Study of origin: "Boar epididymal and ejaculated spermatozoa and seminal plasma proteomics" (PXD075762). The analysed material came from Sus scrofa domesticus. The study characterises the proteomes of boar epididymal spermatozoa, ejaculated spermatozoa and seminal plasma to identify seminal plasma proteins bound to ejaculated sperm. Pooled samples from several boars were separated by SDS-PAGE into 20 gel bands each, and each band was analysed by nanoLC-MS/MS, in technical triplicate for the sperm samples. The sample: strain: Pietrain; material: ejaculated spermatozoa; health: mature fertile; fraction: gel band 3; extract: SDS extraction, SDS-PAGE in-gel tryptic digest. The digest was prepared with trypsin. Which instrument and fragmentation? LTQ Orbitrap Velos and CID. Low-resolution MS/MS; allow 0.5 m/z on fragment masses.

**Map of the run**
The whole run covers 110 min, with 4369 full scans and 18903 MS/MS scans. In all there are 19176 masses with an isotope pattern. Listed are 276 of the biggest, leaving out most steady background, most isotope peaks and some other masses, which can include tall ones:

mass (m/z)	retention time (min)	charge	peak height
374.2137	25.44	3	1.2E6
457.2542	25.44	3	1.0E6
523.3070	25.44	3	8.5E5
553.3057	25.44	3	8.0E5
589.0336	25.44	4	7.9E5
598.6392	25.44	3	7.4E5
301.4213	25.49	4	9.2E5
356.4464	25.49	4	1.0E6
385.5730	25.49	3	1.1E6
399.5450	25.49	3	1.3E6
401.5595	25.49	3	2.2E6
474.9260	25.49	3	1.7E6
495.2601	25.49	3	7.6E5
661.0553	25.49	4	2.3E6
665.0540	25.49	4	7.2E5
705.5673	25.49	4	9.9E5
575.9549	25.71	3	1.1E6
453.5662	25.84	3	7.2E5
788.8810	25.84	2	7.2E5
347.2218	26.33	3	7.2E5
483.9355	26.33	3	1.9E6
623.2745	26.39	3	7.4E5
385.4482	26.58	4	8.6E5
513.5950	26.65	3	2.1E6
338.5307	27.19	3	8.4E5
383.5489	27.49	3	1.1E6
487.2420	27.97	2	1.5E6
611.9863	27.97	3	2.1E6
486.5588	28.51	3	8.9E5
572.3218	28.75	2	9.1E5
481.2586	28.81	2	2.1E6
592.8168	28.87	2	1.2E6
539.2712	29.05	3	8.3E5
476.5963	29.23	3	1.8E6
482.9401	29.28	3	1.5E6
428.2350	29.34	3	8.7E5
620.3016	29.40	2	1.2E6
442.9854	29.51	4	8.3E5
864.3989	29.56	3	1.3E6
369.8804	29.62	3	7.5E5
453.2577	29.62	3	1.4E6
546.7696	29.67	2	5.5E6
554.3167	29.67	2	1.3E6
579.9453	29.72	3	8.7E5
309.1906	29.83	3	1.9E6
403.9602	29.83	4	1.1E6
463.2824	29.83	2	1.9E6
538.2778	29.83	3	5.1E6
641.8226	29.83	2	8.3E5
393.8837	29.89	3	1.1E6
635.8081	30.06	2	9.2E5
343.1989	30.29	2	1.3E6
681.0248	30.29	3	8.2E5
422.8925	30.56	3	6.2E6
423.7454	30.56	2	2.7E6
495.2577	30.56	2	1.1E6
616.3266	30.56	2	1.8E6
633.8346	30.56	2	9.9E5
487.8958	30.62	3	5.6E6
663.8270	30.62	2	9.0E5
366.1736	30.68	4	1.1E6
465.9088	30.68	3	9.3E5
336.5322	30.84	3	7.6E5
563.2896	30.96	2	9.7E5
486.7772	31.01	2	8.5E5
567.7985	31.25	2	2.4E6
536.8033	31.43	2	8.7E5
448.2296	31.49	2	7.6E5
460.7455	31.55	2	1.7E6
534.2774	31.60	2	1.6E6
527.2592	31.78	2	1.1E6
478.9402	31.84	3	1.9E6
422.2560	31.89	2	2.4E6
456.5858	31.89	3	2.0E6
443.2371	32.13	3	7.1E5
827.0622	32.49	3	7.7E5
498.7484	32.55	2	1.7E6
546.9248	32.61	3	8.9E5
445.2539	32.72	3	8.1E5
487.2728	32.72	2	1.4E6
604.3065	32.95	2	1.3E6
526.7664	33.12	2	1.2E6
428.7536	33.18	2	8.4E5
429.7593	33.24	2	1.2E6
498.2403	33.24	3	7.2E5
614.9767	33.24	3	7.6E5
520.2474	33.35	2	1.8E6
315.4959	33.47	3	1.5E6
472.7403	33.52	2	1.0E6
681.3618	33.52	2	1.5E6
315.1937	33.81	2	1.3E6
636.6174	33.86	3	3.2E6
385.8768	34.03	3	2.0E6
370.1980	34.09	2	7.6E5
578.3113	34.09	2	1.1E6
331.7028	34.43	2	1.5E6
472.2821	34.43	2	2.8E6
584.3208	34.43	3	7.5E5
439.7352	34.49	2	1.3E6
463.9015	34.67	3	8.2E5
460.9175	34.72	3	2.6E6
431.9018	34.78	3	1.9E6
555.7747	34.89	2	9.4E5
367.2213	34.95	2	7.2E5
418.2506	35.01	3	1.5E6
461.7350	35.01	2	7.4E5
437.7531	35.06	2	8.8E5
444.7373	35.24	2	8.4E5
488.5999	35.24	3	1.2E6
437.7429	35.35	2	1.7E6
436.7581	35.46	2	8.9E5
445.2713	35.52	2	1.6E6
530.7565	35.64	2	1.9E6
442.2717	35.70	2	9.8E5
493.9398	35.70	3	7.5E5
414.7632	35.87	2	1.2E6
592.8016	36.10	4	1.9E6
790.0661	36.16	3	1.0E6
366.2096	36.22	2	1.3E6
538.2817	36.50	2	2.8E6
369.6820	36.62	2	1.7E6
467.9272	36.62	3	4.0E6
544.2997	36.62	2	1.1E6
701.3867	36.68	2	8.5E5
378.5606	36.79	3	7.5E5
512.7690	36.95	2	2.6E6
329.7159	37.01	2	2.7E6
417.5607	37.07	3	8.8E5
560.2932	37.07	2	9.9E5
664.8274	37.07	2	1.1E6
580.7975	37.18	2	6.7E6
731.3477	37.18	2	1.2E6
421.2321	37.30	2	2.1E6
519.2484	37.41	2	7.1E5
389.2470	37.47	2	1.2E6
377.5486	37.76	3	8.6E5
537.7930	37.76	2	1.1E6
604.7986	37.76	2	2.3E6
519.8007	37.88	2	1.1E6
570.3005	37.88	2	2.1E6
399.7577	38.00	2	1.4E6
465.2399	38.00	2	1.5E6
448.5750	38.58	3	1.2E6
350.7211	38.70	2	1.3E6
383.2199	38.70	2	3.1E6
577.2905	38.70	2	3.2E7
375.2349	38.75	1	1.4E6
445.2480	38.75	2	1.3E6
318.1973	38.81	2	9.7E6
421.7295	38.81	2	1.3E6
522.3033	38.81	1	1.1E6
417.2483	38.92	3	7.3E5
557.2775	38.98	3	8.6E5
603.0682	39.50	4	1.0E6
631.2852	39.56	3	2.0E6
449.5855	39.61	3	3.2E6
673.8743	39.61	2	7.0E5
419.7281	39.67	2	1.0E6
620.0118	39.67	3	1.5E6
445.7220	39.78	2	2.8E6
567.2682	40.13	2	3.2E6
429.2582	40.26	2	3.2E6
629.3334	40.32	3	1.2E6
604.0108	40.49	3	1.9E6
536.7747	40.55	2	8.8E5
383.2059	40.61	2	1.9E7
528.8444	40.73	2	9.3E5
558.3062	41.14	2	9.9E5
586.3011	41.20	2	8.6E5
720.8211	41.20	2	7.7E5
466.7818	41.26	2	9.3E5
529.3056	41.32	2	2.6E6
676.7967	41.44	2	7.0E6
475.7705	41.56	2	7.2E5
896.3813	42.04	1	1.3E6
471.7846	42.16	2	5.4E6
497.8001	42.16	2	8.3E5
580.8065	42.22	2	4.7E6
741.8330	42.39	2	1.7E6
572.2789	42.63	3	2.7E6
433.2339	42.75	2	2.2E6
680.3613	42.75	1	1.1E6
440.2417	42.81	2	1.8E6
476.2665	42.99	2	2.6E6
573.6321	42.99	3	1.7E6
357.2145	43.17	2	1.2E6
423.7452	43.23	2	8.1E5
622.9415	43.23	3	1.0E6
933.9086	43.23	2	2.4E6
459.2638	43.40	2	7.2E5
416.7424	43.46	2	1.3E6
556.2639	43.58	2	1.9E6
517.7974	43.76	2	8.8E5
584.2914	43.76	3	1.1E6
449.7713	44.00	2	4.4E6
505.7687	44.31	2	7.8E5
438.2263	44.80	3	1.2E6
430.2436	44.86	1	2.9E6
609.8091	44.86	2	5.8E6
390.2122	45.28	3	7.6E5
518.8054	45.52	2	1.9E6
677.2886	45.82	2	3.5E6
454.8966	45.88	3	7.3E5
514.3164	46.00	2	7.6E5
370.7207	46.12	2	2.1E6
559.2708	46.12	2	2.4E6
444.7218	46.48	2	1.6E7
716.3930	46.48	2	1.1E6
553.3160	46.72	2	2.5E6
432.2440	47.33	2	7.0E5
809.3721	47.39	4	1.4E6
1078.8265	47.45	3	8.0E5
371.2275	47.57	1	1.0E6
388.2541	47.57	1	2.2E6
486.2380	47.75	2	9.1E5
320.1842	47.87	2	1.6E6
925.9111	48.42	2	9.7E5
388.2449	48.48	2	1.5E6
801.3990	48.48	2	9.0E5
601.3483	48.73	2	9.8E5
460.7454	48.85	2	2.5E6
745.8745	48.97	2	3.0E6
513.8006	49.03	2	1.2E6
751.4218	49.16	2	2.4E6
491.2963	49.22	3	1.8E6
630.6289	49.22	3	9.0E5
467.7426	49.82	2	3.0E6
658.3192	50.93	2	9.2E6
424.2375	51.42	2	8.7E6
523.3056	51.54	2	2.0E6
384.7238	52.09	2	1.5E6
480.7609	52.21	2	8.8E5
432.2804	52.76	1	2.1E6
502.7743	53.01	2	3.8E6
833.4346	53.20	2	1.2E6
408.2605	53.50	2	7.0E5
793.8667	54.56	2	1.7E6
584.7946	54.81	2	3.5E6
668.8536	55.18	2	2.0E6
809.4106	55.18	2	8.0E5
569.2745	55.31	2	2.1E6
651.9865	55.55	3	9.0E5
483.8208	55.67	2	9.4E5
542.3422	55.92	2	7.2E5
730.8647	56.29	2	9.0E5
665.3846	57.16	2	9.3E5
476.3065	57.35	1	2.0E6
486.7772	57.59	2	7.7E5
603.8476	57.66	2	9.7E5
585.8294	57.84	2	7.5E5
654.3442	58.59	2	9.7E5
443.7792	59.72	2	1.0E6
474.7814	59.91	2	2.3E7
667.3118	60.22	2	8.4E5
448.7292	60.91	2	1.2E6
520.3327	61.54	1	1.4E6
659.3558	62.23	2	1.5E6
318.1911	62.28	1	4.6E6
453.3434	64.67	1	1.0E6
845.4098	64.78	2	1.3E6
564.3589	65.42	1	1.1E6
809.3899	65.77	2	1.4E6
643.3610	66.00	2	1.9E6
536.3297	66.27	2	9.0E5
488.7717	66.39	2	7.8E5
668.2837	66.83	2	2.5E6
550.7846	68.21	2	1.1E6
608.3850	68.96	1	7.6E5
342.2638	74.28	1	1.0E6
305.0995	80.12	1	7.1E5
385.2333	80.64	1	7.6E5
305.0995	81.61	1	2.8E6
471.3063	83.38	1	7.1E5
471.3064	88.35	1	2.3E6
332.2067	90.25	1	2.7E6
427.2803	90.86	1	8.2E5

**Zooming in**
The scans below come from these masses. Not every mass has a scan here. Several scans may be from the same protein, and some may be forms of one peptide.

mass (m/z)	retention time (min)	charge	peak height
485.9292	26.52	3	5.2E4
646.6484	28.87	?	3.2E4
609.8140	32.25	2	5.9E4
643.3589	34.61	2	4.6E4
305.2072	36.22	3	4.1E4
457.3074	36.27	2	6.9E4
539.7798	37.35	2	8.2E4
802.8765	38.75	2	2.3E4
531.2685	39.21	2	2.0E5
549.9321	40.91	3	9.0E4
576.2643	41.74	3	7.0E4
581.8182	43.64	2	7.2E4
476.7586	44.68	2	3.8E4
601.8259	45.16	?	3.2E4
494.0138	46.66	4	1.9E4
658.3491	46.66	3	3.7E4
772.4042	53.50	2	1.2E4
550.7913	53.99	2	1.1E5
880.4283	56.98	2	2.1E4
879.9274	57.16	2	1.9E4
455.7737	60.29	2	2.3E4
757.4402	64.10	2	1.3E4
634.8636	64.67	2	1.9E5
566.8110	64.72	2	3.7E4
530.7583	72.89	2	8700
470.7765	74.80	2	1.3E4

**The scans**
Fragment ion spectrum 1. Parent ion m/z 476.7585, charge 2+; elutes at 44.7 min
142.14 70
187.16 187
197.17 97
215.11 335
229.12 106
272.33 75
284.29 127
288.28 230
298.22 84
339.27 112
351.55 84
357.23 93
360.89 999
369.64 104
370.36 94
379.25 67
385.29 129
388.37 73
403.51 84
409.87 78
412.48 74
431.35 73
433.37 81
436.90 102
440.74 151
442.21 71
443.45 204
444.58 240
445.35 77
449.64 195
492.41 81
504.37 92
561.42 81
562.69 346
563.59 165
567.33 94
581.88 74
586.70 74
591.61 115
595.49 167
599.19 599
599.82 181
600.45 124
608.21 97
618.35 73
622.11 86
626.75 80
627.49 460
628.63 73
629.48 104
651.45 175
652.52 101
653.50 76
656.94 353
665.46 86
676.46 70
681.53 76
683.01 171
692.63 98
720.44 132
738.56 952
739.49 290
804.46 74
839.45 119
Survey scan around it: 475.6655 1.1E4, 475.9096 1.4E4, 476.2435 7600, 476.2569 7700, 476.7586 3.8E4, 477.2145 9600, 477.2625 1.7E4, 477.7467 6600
Candidate sequences:
#1 LTSFTDLR: confident
Identified fragments: y6-H2O++ 360.89; y6+ 738.56; b2+ 215.11; y6+ isotope 739.49; y2+ 288.28; a2+ 187.16; y5+ 651.45; y6-H2O+ 720.44; y3-H2O+ 385.29; b3-H2O+ 284.29; y7+ 839.45; b2-H2O+ 197.17; y4+ 504.37; b6+ 665.46; y3+ 403.51; b4-H2O+ 431.35

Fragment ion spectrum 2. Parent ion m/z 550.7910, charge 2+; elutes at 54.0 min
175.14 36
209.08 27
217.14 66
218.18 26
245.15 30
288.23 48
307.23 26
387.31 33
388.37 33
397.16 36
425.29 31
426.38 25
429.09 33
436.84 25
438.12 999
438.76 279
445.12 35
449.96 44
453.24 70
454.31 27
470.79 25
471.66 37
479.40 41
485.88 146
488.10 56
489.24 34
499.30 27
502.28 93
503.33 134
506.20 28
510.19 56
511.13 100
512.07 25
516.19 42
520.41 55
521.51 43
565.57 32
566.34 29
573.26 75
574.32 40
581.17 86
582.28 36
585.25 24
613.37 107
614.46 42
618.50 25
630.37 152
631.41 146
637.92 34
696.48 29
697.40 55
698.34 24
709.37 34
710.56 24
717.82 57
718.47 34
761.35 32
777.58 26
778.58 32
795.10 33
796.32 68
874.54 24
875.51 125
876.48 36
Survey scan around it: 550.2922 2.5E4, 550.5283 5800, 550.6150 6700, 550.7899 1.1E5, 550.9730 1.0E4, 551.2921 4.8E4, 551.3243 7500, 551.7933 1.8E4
Candidate sequences:
#1 EPPFGADVLR: confident
Identified fragments: y8++ 438.12; y6+ 630.37; y6-NH3+ 613.37; y4+ 502.28; b6-H2O+ 581.17; y5+ 573.26; b4-H2O+ 453.24; b5-H2O+ 510.19; y2+ 288.23; y6-NH3+ isotope 614.46; b6-H2O+ isotope 582.28; y1+ 175.14; y3+ 387.31; b2-H2O+ 209.08; b4-H2O+ isotope 454.31; y8+ 874.54

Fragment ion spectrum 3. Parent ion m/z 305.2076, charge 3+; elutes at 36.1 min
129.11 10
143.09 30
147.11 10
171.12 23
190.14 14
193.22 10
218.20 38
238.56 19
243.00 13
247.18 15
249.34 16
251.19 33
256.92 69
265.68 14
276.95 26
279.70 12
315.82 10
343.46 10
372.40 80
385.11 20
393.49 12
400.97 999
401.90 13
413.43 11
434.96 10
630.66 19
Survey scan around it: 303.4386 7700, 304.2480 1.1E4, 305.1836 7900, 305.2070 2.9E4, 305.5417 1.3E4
Candidate sequences:
#1 IGLEIIKK: confident
Identified fragments: y7++ 400.97; y6++ 372.40; y4++ 251.19; b2+ 171.12

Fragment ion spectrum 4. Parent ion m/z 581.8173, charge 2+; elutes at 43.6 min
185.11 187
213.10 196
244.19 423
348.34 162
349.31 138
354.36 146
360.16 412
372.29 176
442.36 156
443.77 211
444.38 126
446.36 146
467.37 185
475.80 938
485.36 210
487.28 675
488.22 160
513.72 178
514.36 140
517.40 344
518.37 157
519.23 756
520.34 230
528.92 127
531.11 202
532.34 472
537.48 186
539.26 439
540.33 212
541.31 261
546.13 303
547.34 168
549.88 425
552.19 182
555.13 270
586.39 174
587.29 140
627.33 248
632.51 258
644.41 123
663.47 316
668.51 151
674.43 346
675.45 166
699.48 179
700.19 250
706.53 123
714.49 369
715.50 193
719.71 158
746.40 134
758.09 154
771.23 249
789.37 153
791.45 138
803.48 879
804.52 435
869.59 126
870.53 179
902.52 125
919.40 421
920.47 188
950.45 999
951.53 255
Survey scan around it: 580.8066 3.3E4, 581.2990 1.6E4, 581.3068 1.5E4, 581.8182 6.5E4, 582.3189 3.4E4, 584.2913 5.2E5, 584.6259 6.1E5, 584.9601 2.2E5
Candidate sequences:
#1 VIM[Oxidation]GNIFQPK: confident
Identified fragments: y8+ 950.45; y8++ 475.80; y7+ 803.48; y4+ 519.23; y9++ 532.34; y7+ isotope 804.52; y2+ 244.19; b8+ 919.40; b3+ 360.16; y8+ isotope 951.53; b6-NH3+ 627.33; y4+ isotope 520.34; b2+ 213.10; b8+ isotope 920.47; a2+ 185.11; y3+ 372.29; b7+ 791.45; y6+ 746.40; b8-NH3+ 902.52; b6+ 644.41

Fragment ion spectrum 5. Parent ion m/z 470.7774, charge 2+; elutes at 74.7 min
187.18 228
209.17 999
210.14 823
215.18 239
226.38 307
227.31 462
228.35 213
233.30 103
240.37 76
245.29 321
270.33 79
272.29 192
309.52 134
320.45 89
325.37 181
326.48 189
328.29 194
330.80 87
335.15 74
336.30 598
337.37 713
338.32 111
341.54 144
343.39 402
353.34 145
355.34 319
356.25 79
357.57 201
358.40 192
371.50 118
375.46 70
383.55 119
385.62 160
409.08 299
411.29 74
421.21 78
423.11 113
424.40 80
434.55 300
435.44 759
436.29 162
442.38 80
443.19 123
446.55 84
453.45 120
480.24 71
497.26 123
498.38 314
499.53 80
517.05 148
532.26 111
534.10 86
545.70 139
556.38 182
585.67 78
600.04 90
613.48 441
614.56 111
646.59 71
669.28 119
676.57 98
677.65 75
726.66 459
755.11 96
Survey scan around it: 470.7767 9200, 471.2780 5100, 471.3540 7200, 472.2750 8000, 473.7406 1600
Candidate sequences:
#1 DVLDLLPR: confident
Identified fragments: y6+ 726.66; y5+ 613.48; y4+ 498.38; b2+ 215.18; a2+ 187.18; b3+ 328.29; y2+ 272.29; b5+ 556.38; y5+ isotope 614.56; y4+ isotope 499.53

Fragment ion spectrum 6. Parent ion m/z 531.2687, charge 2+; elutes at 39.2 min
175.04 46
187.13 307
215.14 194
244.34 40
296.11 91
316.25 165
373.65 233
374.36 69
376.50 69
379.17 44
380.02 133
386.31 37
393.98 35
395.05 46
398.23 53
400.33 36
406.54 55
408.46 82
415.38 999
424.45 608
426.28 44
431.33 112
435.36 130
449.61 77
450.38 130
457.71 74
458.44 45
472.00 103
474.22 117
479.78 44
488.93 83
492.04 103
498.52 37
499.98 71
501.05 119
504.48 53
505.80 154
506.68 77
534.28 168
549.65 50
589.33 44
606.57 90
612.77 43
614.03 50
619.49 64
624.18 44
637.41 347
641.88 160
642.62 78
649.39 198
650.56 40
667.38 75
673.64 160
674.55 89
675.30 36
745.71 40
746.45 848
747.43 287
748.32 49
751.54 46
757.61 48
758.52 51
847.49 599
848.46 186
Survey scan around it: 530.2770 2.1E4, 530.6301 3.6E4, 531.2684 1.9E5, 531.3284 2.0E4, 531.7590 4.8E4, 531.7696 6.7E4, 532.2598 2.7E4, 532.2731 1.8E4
Candidate sequences:
#1 TLTPDVMER: confident
Identified fragments: y7-H2O++ 415.38; y6+ 746.45; y7++ 424.45; y7+ 847.49; a2+ 187.13; y6+ isotope 747.43; y5+ 649.39; b2+ 215.14; y7+ isotope 848.46; y4+ 534.28; b3+ 316.25; y3+ 435.36; y8-H2O++ 472.00; b7+ 758.52; y5+ isotope 650.56

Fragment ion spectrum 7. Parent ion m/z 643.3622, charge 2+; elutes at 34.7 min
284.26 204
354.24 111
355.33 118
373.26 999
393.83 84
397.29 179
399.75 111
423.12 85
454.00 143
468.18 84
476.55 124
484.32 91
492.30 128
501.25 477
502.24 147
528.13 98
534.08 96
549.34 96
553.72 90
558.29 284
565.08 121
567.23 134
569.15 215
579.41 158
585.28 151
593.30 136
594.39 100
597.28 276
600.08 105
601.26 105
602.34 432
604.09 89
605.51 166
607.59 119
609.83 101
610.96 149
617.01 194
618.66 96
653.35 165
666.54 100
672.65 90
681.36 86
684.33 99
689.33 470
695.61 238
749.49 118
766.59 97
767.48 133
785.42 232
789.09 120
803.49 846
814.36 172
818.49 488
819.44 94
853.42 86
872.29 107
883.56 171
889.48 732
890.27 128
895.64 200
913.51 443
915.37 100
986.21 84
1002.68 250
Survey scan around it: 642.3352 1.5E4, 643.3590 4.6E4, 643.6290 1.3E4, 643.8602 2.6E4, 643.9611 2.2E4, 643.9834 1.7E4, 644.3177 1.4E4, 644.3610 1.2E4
Candidate sequences:
#1 AVLIAESTQPTR: probable
Identified fragments: y3+ 373.26; y8+ 889.48; y7+ 818.49; y4+ 501.25; y6+ 689.33; b9+ 913.51; y5+ 602.34; y10++ 558.29; b6+ 597.28; y9+ 1002.68; b8+ 785.42; b3+ 284.26; b4+ 397.29; y5-NH3+ 585.28; y4+ isotope 502.24; b8-H2O+ 767.48; b7+ 684.33; y7+ isotope 819.44

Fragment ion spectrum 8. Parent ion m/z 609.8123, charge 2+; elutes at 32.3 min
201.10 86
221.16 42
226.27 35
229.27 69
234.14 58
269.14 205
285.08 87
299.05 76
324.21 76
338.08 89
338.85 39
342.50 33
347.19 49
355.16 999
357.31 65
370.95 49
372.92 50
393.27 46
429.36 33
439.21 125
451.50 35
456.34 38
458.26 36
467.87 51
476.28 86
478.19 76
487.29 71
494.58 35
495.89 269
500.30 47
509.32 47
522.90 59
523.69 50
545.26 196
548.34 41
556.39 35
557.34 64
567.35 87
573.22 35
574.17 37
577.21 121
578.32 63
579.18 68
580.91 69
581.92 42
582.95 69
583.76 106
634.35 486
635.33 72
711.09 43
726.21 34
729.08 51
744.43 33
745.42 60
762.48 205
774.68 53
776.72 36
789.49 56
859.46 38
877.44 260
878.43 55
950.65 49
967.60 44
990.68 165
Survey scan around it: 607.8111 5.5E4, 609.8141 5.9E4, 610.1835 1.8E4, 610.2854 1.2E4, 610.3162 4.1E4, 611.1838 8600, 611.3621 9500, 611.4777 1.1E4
Candidate sequences:
#1 EVLDQGTEISK: confident
Identified fragments: y6+ 634.35; y9++ 495.89; y8+ 877.44; y7+ 762.48; y10++ 545.26; y9+ 990.68; b4-H2O+ or y8++ 439.21; y5+ 577.21; b5-H2O+ 567.35; y4+ 476.28; a2+ 201.10; b3-H2O+ 324.21; y6+ isotope 635.33; b2+ 229.27; y7-NH3+ 745.42; y2+ 234.14; y8+ isotope 878.43; y3+ 347.19; b9-H2O+ 967.60; y8-H2O+ 859.46; y4-H2O+ 458.26; y7-H2O+ 744.43; a4+ 429.36

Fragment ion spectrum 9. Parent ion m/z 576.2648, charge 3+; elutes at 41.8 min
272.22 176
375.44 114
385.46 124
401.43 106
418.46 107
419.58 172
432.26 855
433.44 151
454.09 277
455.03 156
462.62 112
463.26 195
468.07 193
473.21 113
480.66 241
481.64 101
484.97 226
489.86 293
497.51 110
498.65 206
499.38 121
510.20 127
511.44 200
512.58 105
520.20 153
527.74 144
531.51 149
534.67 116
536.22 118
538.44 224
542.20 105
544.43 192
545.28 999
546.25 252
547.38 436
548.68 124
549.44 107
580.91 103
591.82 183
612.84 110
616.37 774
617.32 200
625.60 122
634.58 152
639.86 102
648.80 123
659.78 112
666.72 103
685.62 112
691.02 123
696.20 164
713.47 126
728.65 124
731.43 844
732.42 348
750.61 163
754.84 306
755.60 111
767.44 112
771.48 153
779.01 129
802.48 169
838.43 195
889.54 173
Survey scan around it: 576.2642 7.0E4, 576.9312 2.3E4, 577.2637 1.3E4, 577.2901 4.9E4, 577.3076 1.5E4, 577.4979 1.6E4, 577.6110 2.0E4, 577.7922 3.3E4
Candidate sequences:
#1 C[Pyro-carbamidomethyl]WKHTAASADALC[Carbamidomethyl]PR: likely
Identified fragments: y4+ 545.28; y3+ 432.26; y6+ 731.43; y5+ 616.37; b10-H2O++ 547.38; y6+ isotope 732.42; y4+ isotope 546.25; y5+ isotope 617.32; b7+ 838.43; b8++ 463.26; b11++ 591.82; y2+ 272.22; y8+ 889.54; y7+ 802.48; y3+ isotope 433.44; b13++ 728.65; b6+ 767.44

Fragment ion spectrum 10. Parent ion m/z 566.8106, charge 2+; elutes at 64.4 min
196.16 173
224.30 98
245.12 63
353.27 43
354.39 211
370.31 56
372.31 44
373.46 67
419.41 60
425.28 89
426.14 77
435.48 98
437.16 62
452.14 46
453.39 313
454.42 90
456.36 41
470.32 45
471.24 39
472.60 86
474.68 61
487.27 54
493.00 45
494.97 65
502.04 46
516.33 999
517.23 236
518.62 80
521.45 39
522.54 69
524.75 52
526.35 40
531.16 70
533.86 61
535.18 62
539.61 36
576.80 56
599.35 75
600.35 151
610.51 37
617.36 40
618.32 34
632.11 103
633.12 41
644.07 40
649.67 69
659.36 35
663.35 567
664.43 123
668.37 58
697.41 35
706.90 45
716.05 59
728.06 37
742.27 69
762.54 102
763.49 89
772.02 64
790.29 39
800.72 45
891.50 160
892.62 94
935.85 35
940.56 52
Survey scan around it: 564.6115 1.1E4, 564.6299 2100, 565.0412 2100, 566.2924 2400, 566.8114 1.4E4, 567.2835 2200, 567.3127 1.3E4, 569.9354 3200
Candidate sequences:
#1 QIEVFPPFR: confident
Identified fragments: y4+ 516.33; y5+ 663.35; b4-NH3+ 453.39; y4+ isotope 517.23; b3-NH3+ 354.39; y7+ 891.50; b5-NH3+ 600.35; y5+ isotope 664.43; y6+ 762.54; b2-H2O+ 224.30; y7+ isotope 892.62; b4-NH3+ isotope 454.42; b5-H2O+ 599.35; y3+ 419.41; b8-H2O+ 940.56; b4+ 470.32; b3-H2O+ 353.27; b5+ 617.36; b6-NH3+ 697.41

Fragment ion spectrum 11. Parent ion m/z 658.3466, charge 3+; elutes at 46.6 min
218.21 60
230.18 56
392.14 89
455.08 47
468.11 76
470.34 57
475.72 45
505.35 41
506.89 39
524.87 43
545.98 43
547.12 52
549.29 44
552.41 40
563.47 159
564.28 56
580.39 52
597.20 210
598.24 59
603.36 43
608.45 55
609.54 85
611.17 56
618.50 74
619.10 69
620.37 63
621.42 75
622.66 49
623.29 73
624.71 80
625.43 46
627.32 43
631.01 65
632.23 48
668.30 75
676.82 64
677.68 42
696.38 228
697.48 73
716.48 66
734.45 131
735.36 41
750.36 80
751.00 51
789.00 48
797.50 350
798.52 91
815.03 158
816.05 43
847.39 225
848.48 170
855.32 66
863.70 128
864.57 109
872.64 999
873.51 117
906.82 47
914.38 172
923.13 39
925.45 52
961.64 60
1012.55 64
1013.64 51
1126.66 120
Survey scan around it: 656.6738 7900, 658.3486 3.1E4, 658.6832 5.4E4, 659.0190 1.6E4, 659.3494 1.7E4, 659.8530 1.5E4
Candidate sequences:
#1 TKDEFLINSQTVEHIAK: confident
Identified fragments: y15++ 872.64; y7+ 797.50; y6+ 696.38; b7+ 847.39; y5+ 597.20; b16++ 914.38; y14++ 815.03; b6+ 734.45; y15-H2O++ 863.70; y10+ 1126.66; y7+ isotope 798.52; y13++ 750.36; y16+++ 624.71; b5+ 621.42; y6+ isotope 697.48; y9+ 1012.55; y11++ 620.37; b8+ 961.64; y2+ 218.21; y5+ isotope 598.24; b2+ 230.18; y8+ 925.45; y9+ isotope 1013.64; b9++ 524.87; b5-H2O+ 603.36; b6+ isotope 735.36; y9++ 506.89

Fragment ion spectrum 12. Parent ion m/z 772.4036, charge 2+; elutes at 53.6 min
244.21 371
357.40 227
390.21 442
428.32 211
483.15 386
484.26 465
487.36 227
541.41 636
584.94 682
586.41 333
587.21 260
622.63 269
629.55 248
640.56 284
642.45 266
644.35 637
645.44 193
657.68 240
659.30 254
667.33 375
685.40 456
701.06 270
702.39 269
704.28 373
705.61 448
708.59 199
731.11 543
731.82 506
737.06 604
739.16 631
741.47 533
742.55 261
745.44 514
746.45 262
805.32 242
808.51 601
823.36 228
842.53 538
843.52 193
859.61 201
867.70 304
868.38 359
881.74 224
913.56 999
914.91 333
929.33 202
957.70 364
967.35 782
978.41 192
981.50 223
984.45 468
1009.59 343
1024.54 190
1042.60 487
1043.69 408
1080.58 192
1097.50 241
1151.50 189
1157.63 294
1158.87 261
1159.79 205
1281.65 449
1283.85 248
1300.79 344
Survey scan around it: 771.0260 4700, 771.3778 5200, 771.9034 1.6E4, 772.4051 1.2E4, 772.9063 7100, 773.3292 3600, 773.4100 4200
Candidate sequences:
#1 QGAEDEATTVIALPK selected as M+1: confident
Identified fragments: y9+ 913.56; y12++ 644.35; y5+ 541.41; y8+ 842.53; y7+ 741.47; y10+ 1042.60; b10-H2O+ 984.45; b13-H2O+ 1281.65; y10+ isotope 1043.69; b5-H2O+ 483.15; y2+ 244.21; y11+ 1157.63; y6+ 640.56; y7+ isotope 742.55; b11-H2O+ 1097.50; y3+ 357.40; y4+ 428.32; y8+ isotope 843.52; y10-H2O+ 1024.54

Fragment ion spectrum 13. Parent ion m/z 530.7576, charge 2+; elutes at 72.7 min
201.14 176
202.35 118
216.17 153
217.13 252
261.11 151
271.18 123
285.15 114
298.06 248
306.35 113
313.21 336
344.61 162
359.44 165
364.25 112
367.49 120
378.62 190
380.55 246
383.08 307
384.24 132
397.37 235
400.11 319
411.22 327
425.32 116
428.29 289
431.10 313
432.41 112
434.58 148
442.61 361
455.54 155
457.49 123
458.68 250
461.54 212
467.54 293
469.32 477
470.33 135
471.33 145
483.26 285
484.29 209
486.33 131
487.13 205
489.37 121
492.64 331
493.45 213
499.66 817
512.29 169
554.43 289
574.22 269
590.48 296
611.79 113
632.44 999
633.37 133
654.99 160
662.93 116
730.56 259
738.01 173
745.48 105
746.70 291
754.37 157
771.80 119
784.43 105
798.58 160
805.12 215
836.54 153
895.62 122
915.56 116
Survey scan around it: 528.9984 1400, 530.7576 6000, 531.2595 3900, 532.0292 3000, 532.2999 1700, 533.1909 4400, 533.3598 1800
Candidate sequences:
#1 EADLYRFF: confident
Identified fragments: y4+ 632.44; y3+ 469.32; y2+ 313.21; b4-H2O+ 411.22; y6++ 431.10; b5-H2O+ 574.22; b3-H2O+ 298.06; b2+ 201.14; y3+ isotope 470.33; y4+ isotope 633.37; b7+ 895.62; y5+ 745.48

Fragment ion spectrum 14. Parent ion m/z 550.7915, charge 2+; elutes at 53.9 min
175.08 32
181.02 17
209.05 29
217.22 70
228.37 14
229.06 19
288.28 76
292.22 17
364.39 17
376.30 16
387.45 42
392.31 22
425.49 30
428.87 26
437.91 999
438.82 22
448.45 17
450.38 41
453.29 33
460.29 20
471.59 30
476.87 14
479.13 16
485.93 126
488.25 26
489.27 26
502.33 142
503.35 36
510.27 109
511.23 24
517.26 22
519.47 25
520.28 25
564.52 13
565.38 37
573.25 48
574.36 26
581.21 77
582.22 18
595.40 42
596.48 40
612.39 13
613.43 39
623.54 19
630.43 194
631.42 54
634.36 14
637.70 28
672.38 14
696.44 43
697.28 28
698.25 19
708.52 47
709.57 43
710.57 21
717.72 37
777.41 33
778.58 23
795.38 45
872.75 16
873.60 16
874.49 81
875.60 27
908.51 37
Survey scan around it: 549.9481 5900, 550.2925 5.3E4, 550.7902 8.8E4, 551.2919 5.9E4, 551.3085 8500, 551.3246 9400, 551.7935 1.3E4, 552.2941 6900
Same precursor as scan 2 and at about the same time. Shared peaks include that scan's y1+, y2+, y3+, y4+, y6+, y8+ and y8++.
Candidate sequences:
#1 EPPFGADVLR: confident
Identified fragments: y8++ 437.91; y6+ 630.43; y4+ 502.33; b5-H2O+ 510.27; y8+ 874.49; y2+ 288.28; y6+ isotope 631.42; b8-H2O+ 795.38; y3+ 387.45; y6-NH3+ 613.43; b9-H2O+ 908.51; y4+ isotope 503.35; b4-H2O+ 453.29; y7+ 777.41; y1+ 175.08; b2-H2O+ 209.05; y8+ isotope 875.60; b5-H2O+ isotope 511.23

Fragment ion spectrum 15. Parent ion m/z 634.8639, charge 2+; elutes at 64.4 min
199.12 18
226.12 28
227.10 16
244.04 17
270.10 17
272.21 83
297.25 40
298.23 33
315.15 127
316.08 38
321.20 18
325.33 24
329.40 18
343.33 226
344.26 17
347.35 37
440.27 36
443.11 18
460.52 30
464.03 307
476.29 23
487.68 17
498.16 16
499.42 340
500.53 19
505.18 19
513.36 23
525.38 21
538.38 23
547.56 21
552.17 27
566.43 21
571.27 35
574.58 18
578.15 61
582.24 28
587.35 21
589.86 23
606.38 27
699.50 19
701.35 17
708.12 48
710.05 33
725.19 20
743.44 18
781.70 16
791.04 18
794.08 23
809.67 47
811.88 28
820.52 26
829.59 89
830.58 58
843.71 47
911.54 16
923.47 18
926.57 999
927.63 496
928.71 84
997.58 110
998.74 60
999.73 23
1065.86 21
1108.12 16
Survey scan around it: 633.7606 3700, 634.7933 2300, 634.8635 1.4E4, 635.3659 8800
Candidate sequences:
#1 [Acetyl]-ARATGLRSAAPR: confident
Identified fragments: b9+ 926.57; b9+ isotope 927.63; b5+ 499.42; b9++ 464.03; y3+ 343.33; b10+ 997.58; y2+ 272.21; b10+ isotope 998.74; y8-H2O+ 809.67; y3-H2O+ 325.33; b5+ isotope 500.53

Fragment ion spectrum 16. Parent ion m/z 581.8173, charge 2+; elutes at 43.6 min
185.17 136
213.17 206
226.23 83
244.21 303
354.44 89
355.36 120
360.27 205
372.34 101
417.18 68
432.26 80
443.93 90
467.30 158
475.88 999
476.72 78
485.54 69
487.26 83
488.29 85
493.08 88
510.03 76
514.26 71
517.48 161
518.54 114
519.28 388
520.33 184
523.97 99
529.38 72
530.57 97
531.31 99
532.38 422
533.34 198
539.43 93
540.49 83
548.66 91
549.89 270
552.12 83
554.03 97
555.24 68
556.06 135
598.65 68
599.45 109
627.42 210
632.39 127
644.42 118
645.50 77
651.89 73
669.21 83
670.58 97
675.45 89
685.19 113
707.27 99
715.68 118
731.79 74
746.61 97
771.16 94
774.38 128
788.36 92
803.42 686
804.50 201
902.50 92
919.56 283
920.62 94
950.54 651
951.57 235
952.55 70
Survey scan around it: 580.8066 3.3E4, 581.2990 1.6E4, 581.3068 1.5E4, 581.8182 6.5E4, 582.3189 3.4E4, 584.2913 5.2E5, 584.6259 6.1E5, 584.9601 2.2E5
The same precursor as scan 4 and at about the same time. The peaks in common include scan 4's y2+, y3+, y4+, y6+, y7+, y8+, y8++ and y9++.
Candidate sequences:
#1 VIM[Oxidation]GNIFQPK: confident
Identified fragments: y8++ 475.88; y7+ 803.42; y8+ 950.54; y9++ 532.38; y4+ 519.28; y2+ 244.21; b8+ 919.56; y8+ isotope 951.57; b6-NH3+ 627.42; b2+ 213.17; b3+ 360.27; y7+ isotope 804.50; a2+ 185.17; b7-NH3+ 774.38; y5+ 632.39; b6+ 644.42; y3+ 372.34; b5+ 531.31; y6+ 746.61; b8+ isotope 920.62; b8-NH3+ 902.50; y2-H2O+ 226.23; b5-NH3+ 514.26; b4+ 417.18

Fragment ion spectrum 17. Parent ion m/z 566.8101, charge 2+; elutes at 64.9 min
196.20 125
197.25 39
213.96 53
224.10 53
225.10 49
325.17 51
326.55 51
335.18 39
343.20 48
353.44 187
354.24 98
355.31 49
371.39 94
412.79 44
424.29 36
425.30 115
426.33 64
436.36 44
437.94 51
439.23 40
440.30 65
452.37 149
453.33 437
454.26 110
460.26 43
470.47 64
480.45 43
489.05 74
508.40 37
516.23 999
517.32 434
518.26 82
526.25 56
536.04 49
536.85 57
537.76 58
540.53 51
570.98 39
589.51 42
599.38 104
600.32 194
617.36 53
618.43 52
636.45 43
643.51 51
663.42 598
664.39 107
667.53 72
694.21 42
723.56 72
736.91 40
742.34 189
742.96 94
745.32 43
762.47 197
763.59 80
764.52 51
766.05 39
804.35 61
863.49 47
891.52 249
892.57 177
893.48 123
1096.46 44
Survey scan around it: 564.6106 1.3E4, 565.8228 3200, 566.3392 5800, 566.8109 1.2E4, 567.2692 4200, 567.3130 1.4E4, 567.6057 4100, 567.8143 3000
The same precursor as scan 10. The peaks in common include that scan's b5+, y4+, y5+, y6+ and y7+.
Candidate sequences:
#1 QIEVFPPFR: confident
Identified fragments: y4+ 516.23; y5+ 663.42; b4-NH3+ 453.33; y4+ isotope 517.32; y7+ 891.52; y6+ 762.47; b5-NH3+ 600.32; y7+ isotope 892.57; b4-H2O+ 452.37; b4-NH3+ isotope 454.26; y5+ isotope 664.39; b5-H2O+ 599.38; b3+ 371.39; y6+ isotope 763.59; b5+ 617.36; b2-H2O+ 224.10; a3+ 343.20

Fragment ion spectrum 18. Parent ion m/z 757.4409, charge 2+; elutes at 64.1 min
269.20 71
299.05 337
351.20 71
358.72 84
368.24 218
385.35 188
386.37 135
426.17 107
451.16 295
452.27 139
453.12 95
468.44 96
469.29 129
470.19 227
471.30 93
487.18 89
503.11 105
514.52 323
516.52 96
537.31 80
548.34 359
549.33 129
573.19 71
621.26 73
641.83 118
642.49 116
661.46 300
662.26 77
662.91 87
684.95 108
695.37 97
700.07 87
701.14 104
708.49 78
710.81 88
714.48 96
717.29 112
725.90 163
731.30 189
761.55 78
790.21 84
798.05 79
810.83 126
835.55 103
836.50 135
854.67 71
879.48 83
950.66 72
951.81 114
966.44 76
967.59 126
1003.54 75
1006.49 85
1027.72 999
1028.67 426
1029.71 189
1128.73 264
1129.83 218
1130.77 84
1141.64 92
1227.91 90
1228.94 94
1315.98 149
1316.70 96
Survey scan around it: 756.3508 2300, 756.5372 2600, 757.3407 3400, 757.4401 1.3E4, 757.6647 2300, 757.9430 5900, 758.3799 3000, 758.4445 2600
Candidate sequences:
#1 QASVTPGLVIYPIR: probable
Identified fragments: y9+ 1027.72; y9+ isotope 1028.67; y4+ 548.34; y9++ 514.52; y5+ 661.46; y10+ 1128.73; y10+ isotope 1129.83; b4-H2O+ 368.24; y3+ 385.35; b9-NH3+ 836.50; b5-H2O+ 469.29; y4+ isotope 549.33; b9-H2O+ 835.55; y11+ 1227.91; y5+ isotope 662.26; b3-H2O+ 269.20

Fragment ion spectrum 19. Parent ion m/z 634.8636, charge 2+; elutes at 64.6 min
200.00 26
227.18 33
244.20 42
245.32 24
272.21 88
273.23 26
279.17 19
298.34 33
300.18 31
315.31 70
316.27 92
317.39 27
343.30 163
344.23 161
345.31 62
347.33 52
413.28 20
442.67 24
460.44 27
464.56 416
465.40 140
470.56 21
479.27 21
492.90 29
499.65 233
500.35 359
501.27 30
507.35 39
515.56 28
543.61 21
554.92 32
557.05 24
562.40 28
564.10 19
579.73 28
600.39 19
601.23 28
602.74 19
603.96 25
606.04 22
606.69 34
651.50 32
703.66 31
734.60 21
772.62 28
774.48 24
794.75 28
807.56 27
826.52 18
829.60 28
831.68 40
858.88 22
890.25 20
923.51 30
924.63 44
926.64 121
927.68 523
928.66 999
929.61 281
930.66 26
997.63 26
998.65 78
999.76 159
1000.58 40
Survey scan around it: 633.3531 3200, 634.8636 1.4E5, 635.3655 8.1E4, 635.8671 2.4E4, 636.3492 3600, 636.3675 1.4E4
Same precursor as scan 15 and at about the same time. Shared peaks include scan 15's b9+, b10+, y2+ and y3+.
Candidate sequences:
#1 [Acetyl]-ARATGLRSAAPR: probable
Identified fragments: y9+ 928.66; y10++ 500.35; y9+ isotope 929.61; b10++ 499.65; y3+ 343.30; y10+ 999.76; b9+ 926.64; y2+ 272.21; y10+ isotope 1000.58; b10+ 997.63

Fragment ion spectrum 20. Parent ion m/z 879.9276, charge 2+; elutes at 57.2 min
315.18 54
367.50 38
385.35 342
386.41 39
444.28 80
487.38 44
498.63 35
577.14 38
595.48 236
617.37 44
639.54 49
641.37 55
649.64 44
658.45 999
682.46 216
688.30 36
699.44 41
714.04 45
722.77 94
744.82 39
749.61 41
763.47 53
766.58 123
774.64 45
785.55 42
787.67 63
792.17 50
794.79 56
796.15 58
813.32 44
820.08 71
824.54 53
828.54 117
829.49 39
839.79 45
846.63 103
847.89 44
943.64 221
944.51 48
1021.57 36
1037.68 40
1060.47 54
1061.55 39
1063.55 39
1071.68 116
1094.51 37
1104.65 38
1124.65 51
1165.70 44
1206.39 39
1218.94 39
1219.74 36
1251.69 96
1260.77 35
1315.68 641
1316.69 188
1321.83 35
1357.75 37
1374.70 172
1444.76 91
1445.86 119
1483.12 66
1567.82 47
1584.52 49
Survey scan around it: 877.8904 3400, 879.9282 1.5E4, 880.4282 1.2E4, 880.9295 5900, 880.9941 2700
Candidate sequences:
#1 NAEEPFQNM[Oxidation]SPLPLR: confident
Identified fragments: y11++ 658.45; y11+ 1315.68; y3+ 385.35; y5+ 595.48; y8+ 943.64; y6+ 682.46; y11+ isotope 1316.69; b12+ 1374.70; y9+ 1071.68; y12++ 722.77; y12+ 1444.76; b4+ 444.28; b3+ 315.18; b9-NH3+ 1060.47; y8+ isotope 944.51; b14-NH3+ 1567.82; y3+ isotope 386.41; b9-NH3+ isotope 1061.55; b12-NH3+ 1357.75; b6+ 688.30

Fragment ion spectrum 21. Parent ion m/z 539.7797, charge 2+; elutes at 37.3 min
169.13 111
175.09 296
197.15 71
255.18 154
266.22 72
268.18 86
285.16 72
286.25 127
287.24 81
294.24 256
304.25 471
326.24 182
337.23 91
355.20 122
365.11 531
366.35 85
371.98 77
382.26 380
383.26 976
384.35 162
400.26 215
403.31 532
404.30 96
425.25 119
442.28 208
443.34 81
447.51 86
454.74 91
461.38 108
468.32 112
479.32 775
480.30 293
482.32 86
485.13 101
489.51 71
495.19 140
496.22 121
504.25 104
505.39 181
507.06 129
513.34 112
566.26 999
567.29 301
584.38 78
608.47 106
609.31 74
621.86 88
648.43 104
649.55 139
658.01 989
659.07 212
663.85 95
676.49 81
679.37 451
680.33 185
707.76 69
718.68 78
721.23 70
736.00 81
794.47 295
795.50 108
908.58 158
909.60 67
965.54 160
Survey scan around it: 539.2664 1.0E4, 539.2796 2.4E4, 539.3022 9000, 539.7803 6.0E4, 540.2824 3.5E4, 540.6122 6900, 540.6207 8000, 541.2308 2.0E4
Candidate sequences:
#1 LGNDLYVER: confident
Identified fragments: y4+ 566.26; b4-NH3+ 383.26; y3+ 403.31; y2+ 304.25; y5+ 679.37; b4-H2O+ 382.26; y4+ isotope 567.29; y1+ 175.09; y6+ 794.47; b4+ 400.26; y5+ isotope 680.33; b4-NH3+ isotope 384.35; y8+ 965.54; y7+ 908.58; y2-H2O+ 286.25; b5+ 513.34; y6+ isotope 795.50; a6+ 648.43; y3+ isotope 404.30; b3-NH3+ 268.18; b6+ 676.49; b3+ 285.16; y7+ isotope 909.60

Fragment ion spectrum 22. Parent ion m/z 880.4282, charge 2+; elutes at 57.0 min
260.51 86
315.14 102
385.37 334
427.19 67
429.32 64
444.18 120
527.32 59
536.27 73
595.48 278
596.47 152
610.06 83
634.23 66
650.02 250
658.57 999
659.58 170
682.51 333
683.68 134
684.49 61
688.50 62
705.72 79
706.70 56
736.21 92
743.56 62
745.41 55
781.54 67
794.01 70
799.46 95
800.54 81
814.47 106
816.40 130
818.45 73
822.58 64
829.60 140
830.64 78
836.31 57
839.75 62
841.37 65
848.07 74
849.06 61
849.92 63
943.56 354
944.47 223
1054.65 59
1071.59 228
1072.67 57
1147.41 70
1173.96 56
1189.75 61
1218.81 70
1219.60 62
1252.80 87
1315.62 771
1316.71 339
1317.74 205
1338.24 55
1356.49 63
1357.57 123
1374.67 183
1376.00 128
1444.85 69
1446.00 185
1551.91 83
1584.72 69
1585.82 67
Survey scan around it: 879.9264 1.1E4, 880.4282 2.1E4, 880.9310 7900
Candidate sequences:
#1 NAEEPFQNM[Oxidation]SPLPLR selected as M+1: confident
Identified fragments: y11++ 658.57; y11+ 1315.62; y8+ 943.56; y11+ isotope 1316.71; y3+ 385.37; y6+ 682.51; y5+ 595.48; y9+ 1071.59; y8+ isotope 944.47; b12+ 1374.67; y7+ 829.60; y6+ isotope 683.68; b7+ 816.40; b12-NH3+ 1357.57; b4+ 444.18; b3+ 315.14; b7-NH3+ 799.46; y10++ 610.06; y7+ isotope 830.64; y9++ 536.27; b10-NH3+ 1147.41; y10+ 1218.81; y12+ 1444.85; b14+ 1584.72; b4-NH3+ 427.19; b14+ isotope 1585.82; y9-NH3+ 1054.65; y9-H2O++ 527.32; y9+ isotope 1072.67

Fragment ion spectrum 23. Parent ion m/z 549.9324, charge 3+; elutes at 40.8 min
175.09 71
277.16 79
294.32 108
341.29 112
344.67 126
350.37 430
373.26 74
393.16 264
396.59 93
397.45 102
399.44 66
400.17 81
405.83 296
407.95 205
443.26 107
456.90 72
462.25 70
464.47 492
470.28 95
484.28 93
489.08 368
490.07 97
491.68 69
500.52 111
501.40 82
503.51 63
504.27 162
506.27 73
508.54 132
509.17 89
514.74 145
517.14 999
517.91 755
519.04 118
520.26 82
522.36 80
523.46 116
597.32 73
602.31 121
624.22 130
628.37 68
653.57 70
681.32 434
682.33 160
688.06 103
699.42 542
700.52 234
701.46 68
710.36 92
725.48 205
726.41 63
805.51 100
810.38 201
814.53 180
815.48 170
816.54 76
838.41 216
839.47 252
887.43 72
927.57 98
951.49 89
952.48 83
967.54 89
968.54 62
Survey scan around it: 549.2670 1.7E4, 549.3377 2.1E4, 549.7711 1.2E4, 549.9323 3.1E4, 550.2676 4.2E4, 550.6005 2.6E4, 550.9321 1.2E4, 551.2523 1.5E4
Candidate sequences:
#1 KPGLEEAIEGAC[Carbamidomethyl]AM[Oxidation]R: confident
Identified fragments: y6+ 681.32; y7++ 405.83; y3+ 393.16; b8+ 838.41; b7+ 725.48; y7+ 810.38; y6+ isotope 682.33; y5+ 624.22; y6++ 341.29; b9++ 484.28; b9+ 967.54; y4++ 277.16; y1+ 175.09; y8++ 462.25; b12++ 628.37; b7+ isotope 726.41; b9+ isotope 968.54

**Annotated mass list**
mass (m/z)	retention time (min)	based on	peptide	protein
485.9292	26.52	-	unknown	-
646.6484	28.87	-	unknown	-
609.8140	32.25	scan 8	EVLDQGTEISK	CFAP221
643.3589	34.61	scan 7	AVLIAESTQPTR	BIG2 domain-containing protein (A0A8D0XSG5)
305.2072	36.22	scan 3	IGLEIIKK	60 kDa heat shock protein, mitochondrial (F1SMZ7)
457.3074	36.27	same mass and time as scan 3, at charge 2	IGLEIIKK	60 kDa heat shock protein, mitochondrial (F1SMZ7)
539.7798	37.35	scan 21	LGNDLYVER	Dynein axonemal intermediate chain 4 (A0A480JJ52)
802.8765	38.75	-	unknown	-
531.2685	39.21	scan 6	TLTPDVMER	IARS2
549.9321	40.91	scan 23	KPGLEEAIEGAC[Carbamidomethyl]AM[Oxidation]R	IARS2
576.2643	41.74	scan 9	C[Pyro-carbamidomethyl]WKHTAASADALC[Carbamidomethyl]PR (uncertain)	IARS2, if the peptide is right
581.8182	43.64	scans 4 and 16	VIM[Oxidation]GNIFQPK	Dynein axonemal intermediate chain 4 (A0A480JJ52)
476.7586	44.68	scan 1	LTSFTDLR	Dynein axonemal intermediate chain 4 (A0A480JJ52)
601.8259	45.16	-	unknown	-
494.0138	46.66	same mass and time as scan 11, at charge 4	TKDEFLINSQTVEHIAK	IARS2
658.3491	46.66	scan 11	TKDEFLINSQTVEHIAK	IARS2
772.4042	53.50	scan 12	QGAEDEATTVIALPK selected as M+1	CFAP221
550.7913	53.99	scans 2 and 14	EPPFGADVLR	IARS2
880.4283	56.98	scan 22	NAEEPFQNM[Oxidation]SPLPLR selected as M+1	CFAP221
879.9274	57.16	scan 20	NAEEPFQNM[Oxidation]SPLPLR	CFAP221
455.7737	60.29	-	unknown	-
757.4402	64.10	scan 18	QASVTPGLVIYPIR	BIG2 domain-containing protein (A0A8D0XSG5)
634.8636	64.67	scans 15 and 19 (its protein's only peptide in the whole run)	[Acetyl]-ARATGLRSAAPR	MMP11 (rests on one peptide)
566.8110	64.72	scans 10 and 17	QIEVFPPFR	BIG2 domain-containing protein (A0A8D0XSG5)
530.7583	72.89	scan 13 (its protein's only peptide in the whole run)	EADLYRFF	ARMC3 (rests on one peptide)
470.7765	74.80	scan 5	DVLDLLPR	BIG2 domain-containing protein (A0A8D0XSG5)

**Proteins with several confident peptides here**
- Scans 1, 4, 16 and 21: 3 peptides of Dynein axonemal intermediate chain 4 (A0A480JJ52). These scans cover residues 168-175, 245-253 and 374-383 of its 818 residues.
- Scans 2, 6, 11, 14 and 23: 4 peptides of Isoleucine--tRNA ligase, mitochondrial (IARS2, A0A480QG80). These scans cover residues 539-555, 688-697, 872-886 and 948-956 of its 1012 residues. Scan 9 may belong here too.
- Scans 5, 7, 10, 17 and 18: 4 peptides of BIG2 domain-containing protein (A0A8D0XSG5). These scans cover residues 89-100, 1075-1083, 1219-1226 and 1739-1752 of its 1883 residues.
- Scans 8, 12, 20 and 22: 3 peptides of Cilia and flagella associated protein 221 (CFAP221, A0A8D1H668). These scans cover residues 13-27, 341-351 and 610-624 of its 842 residues.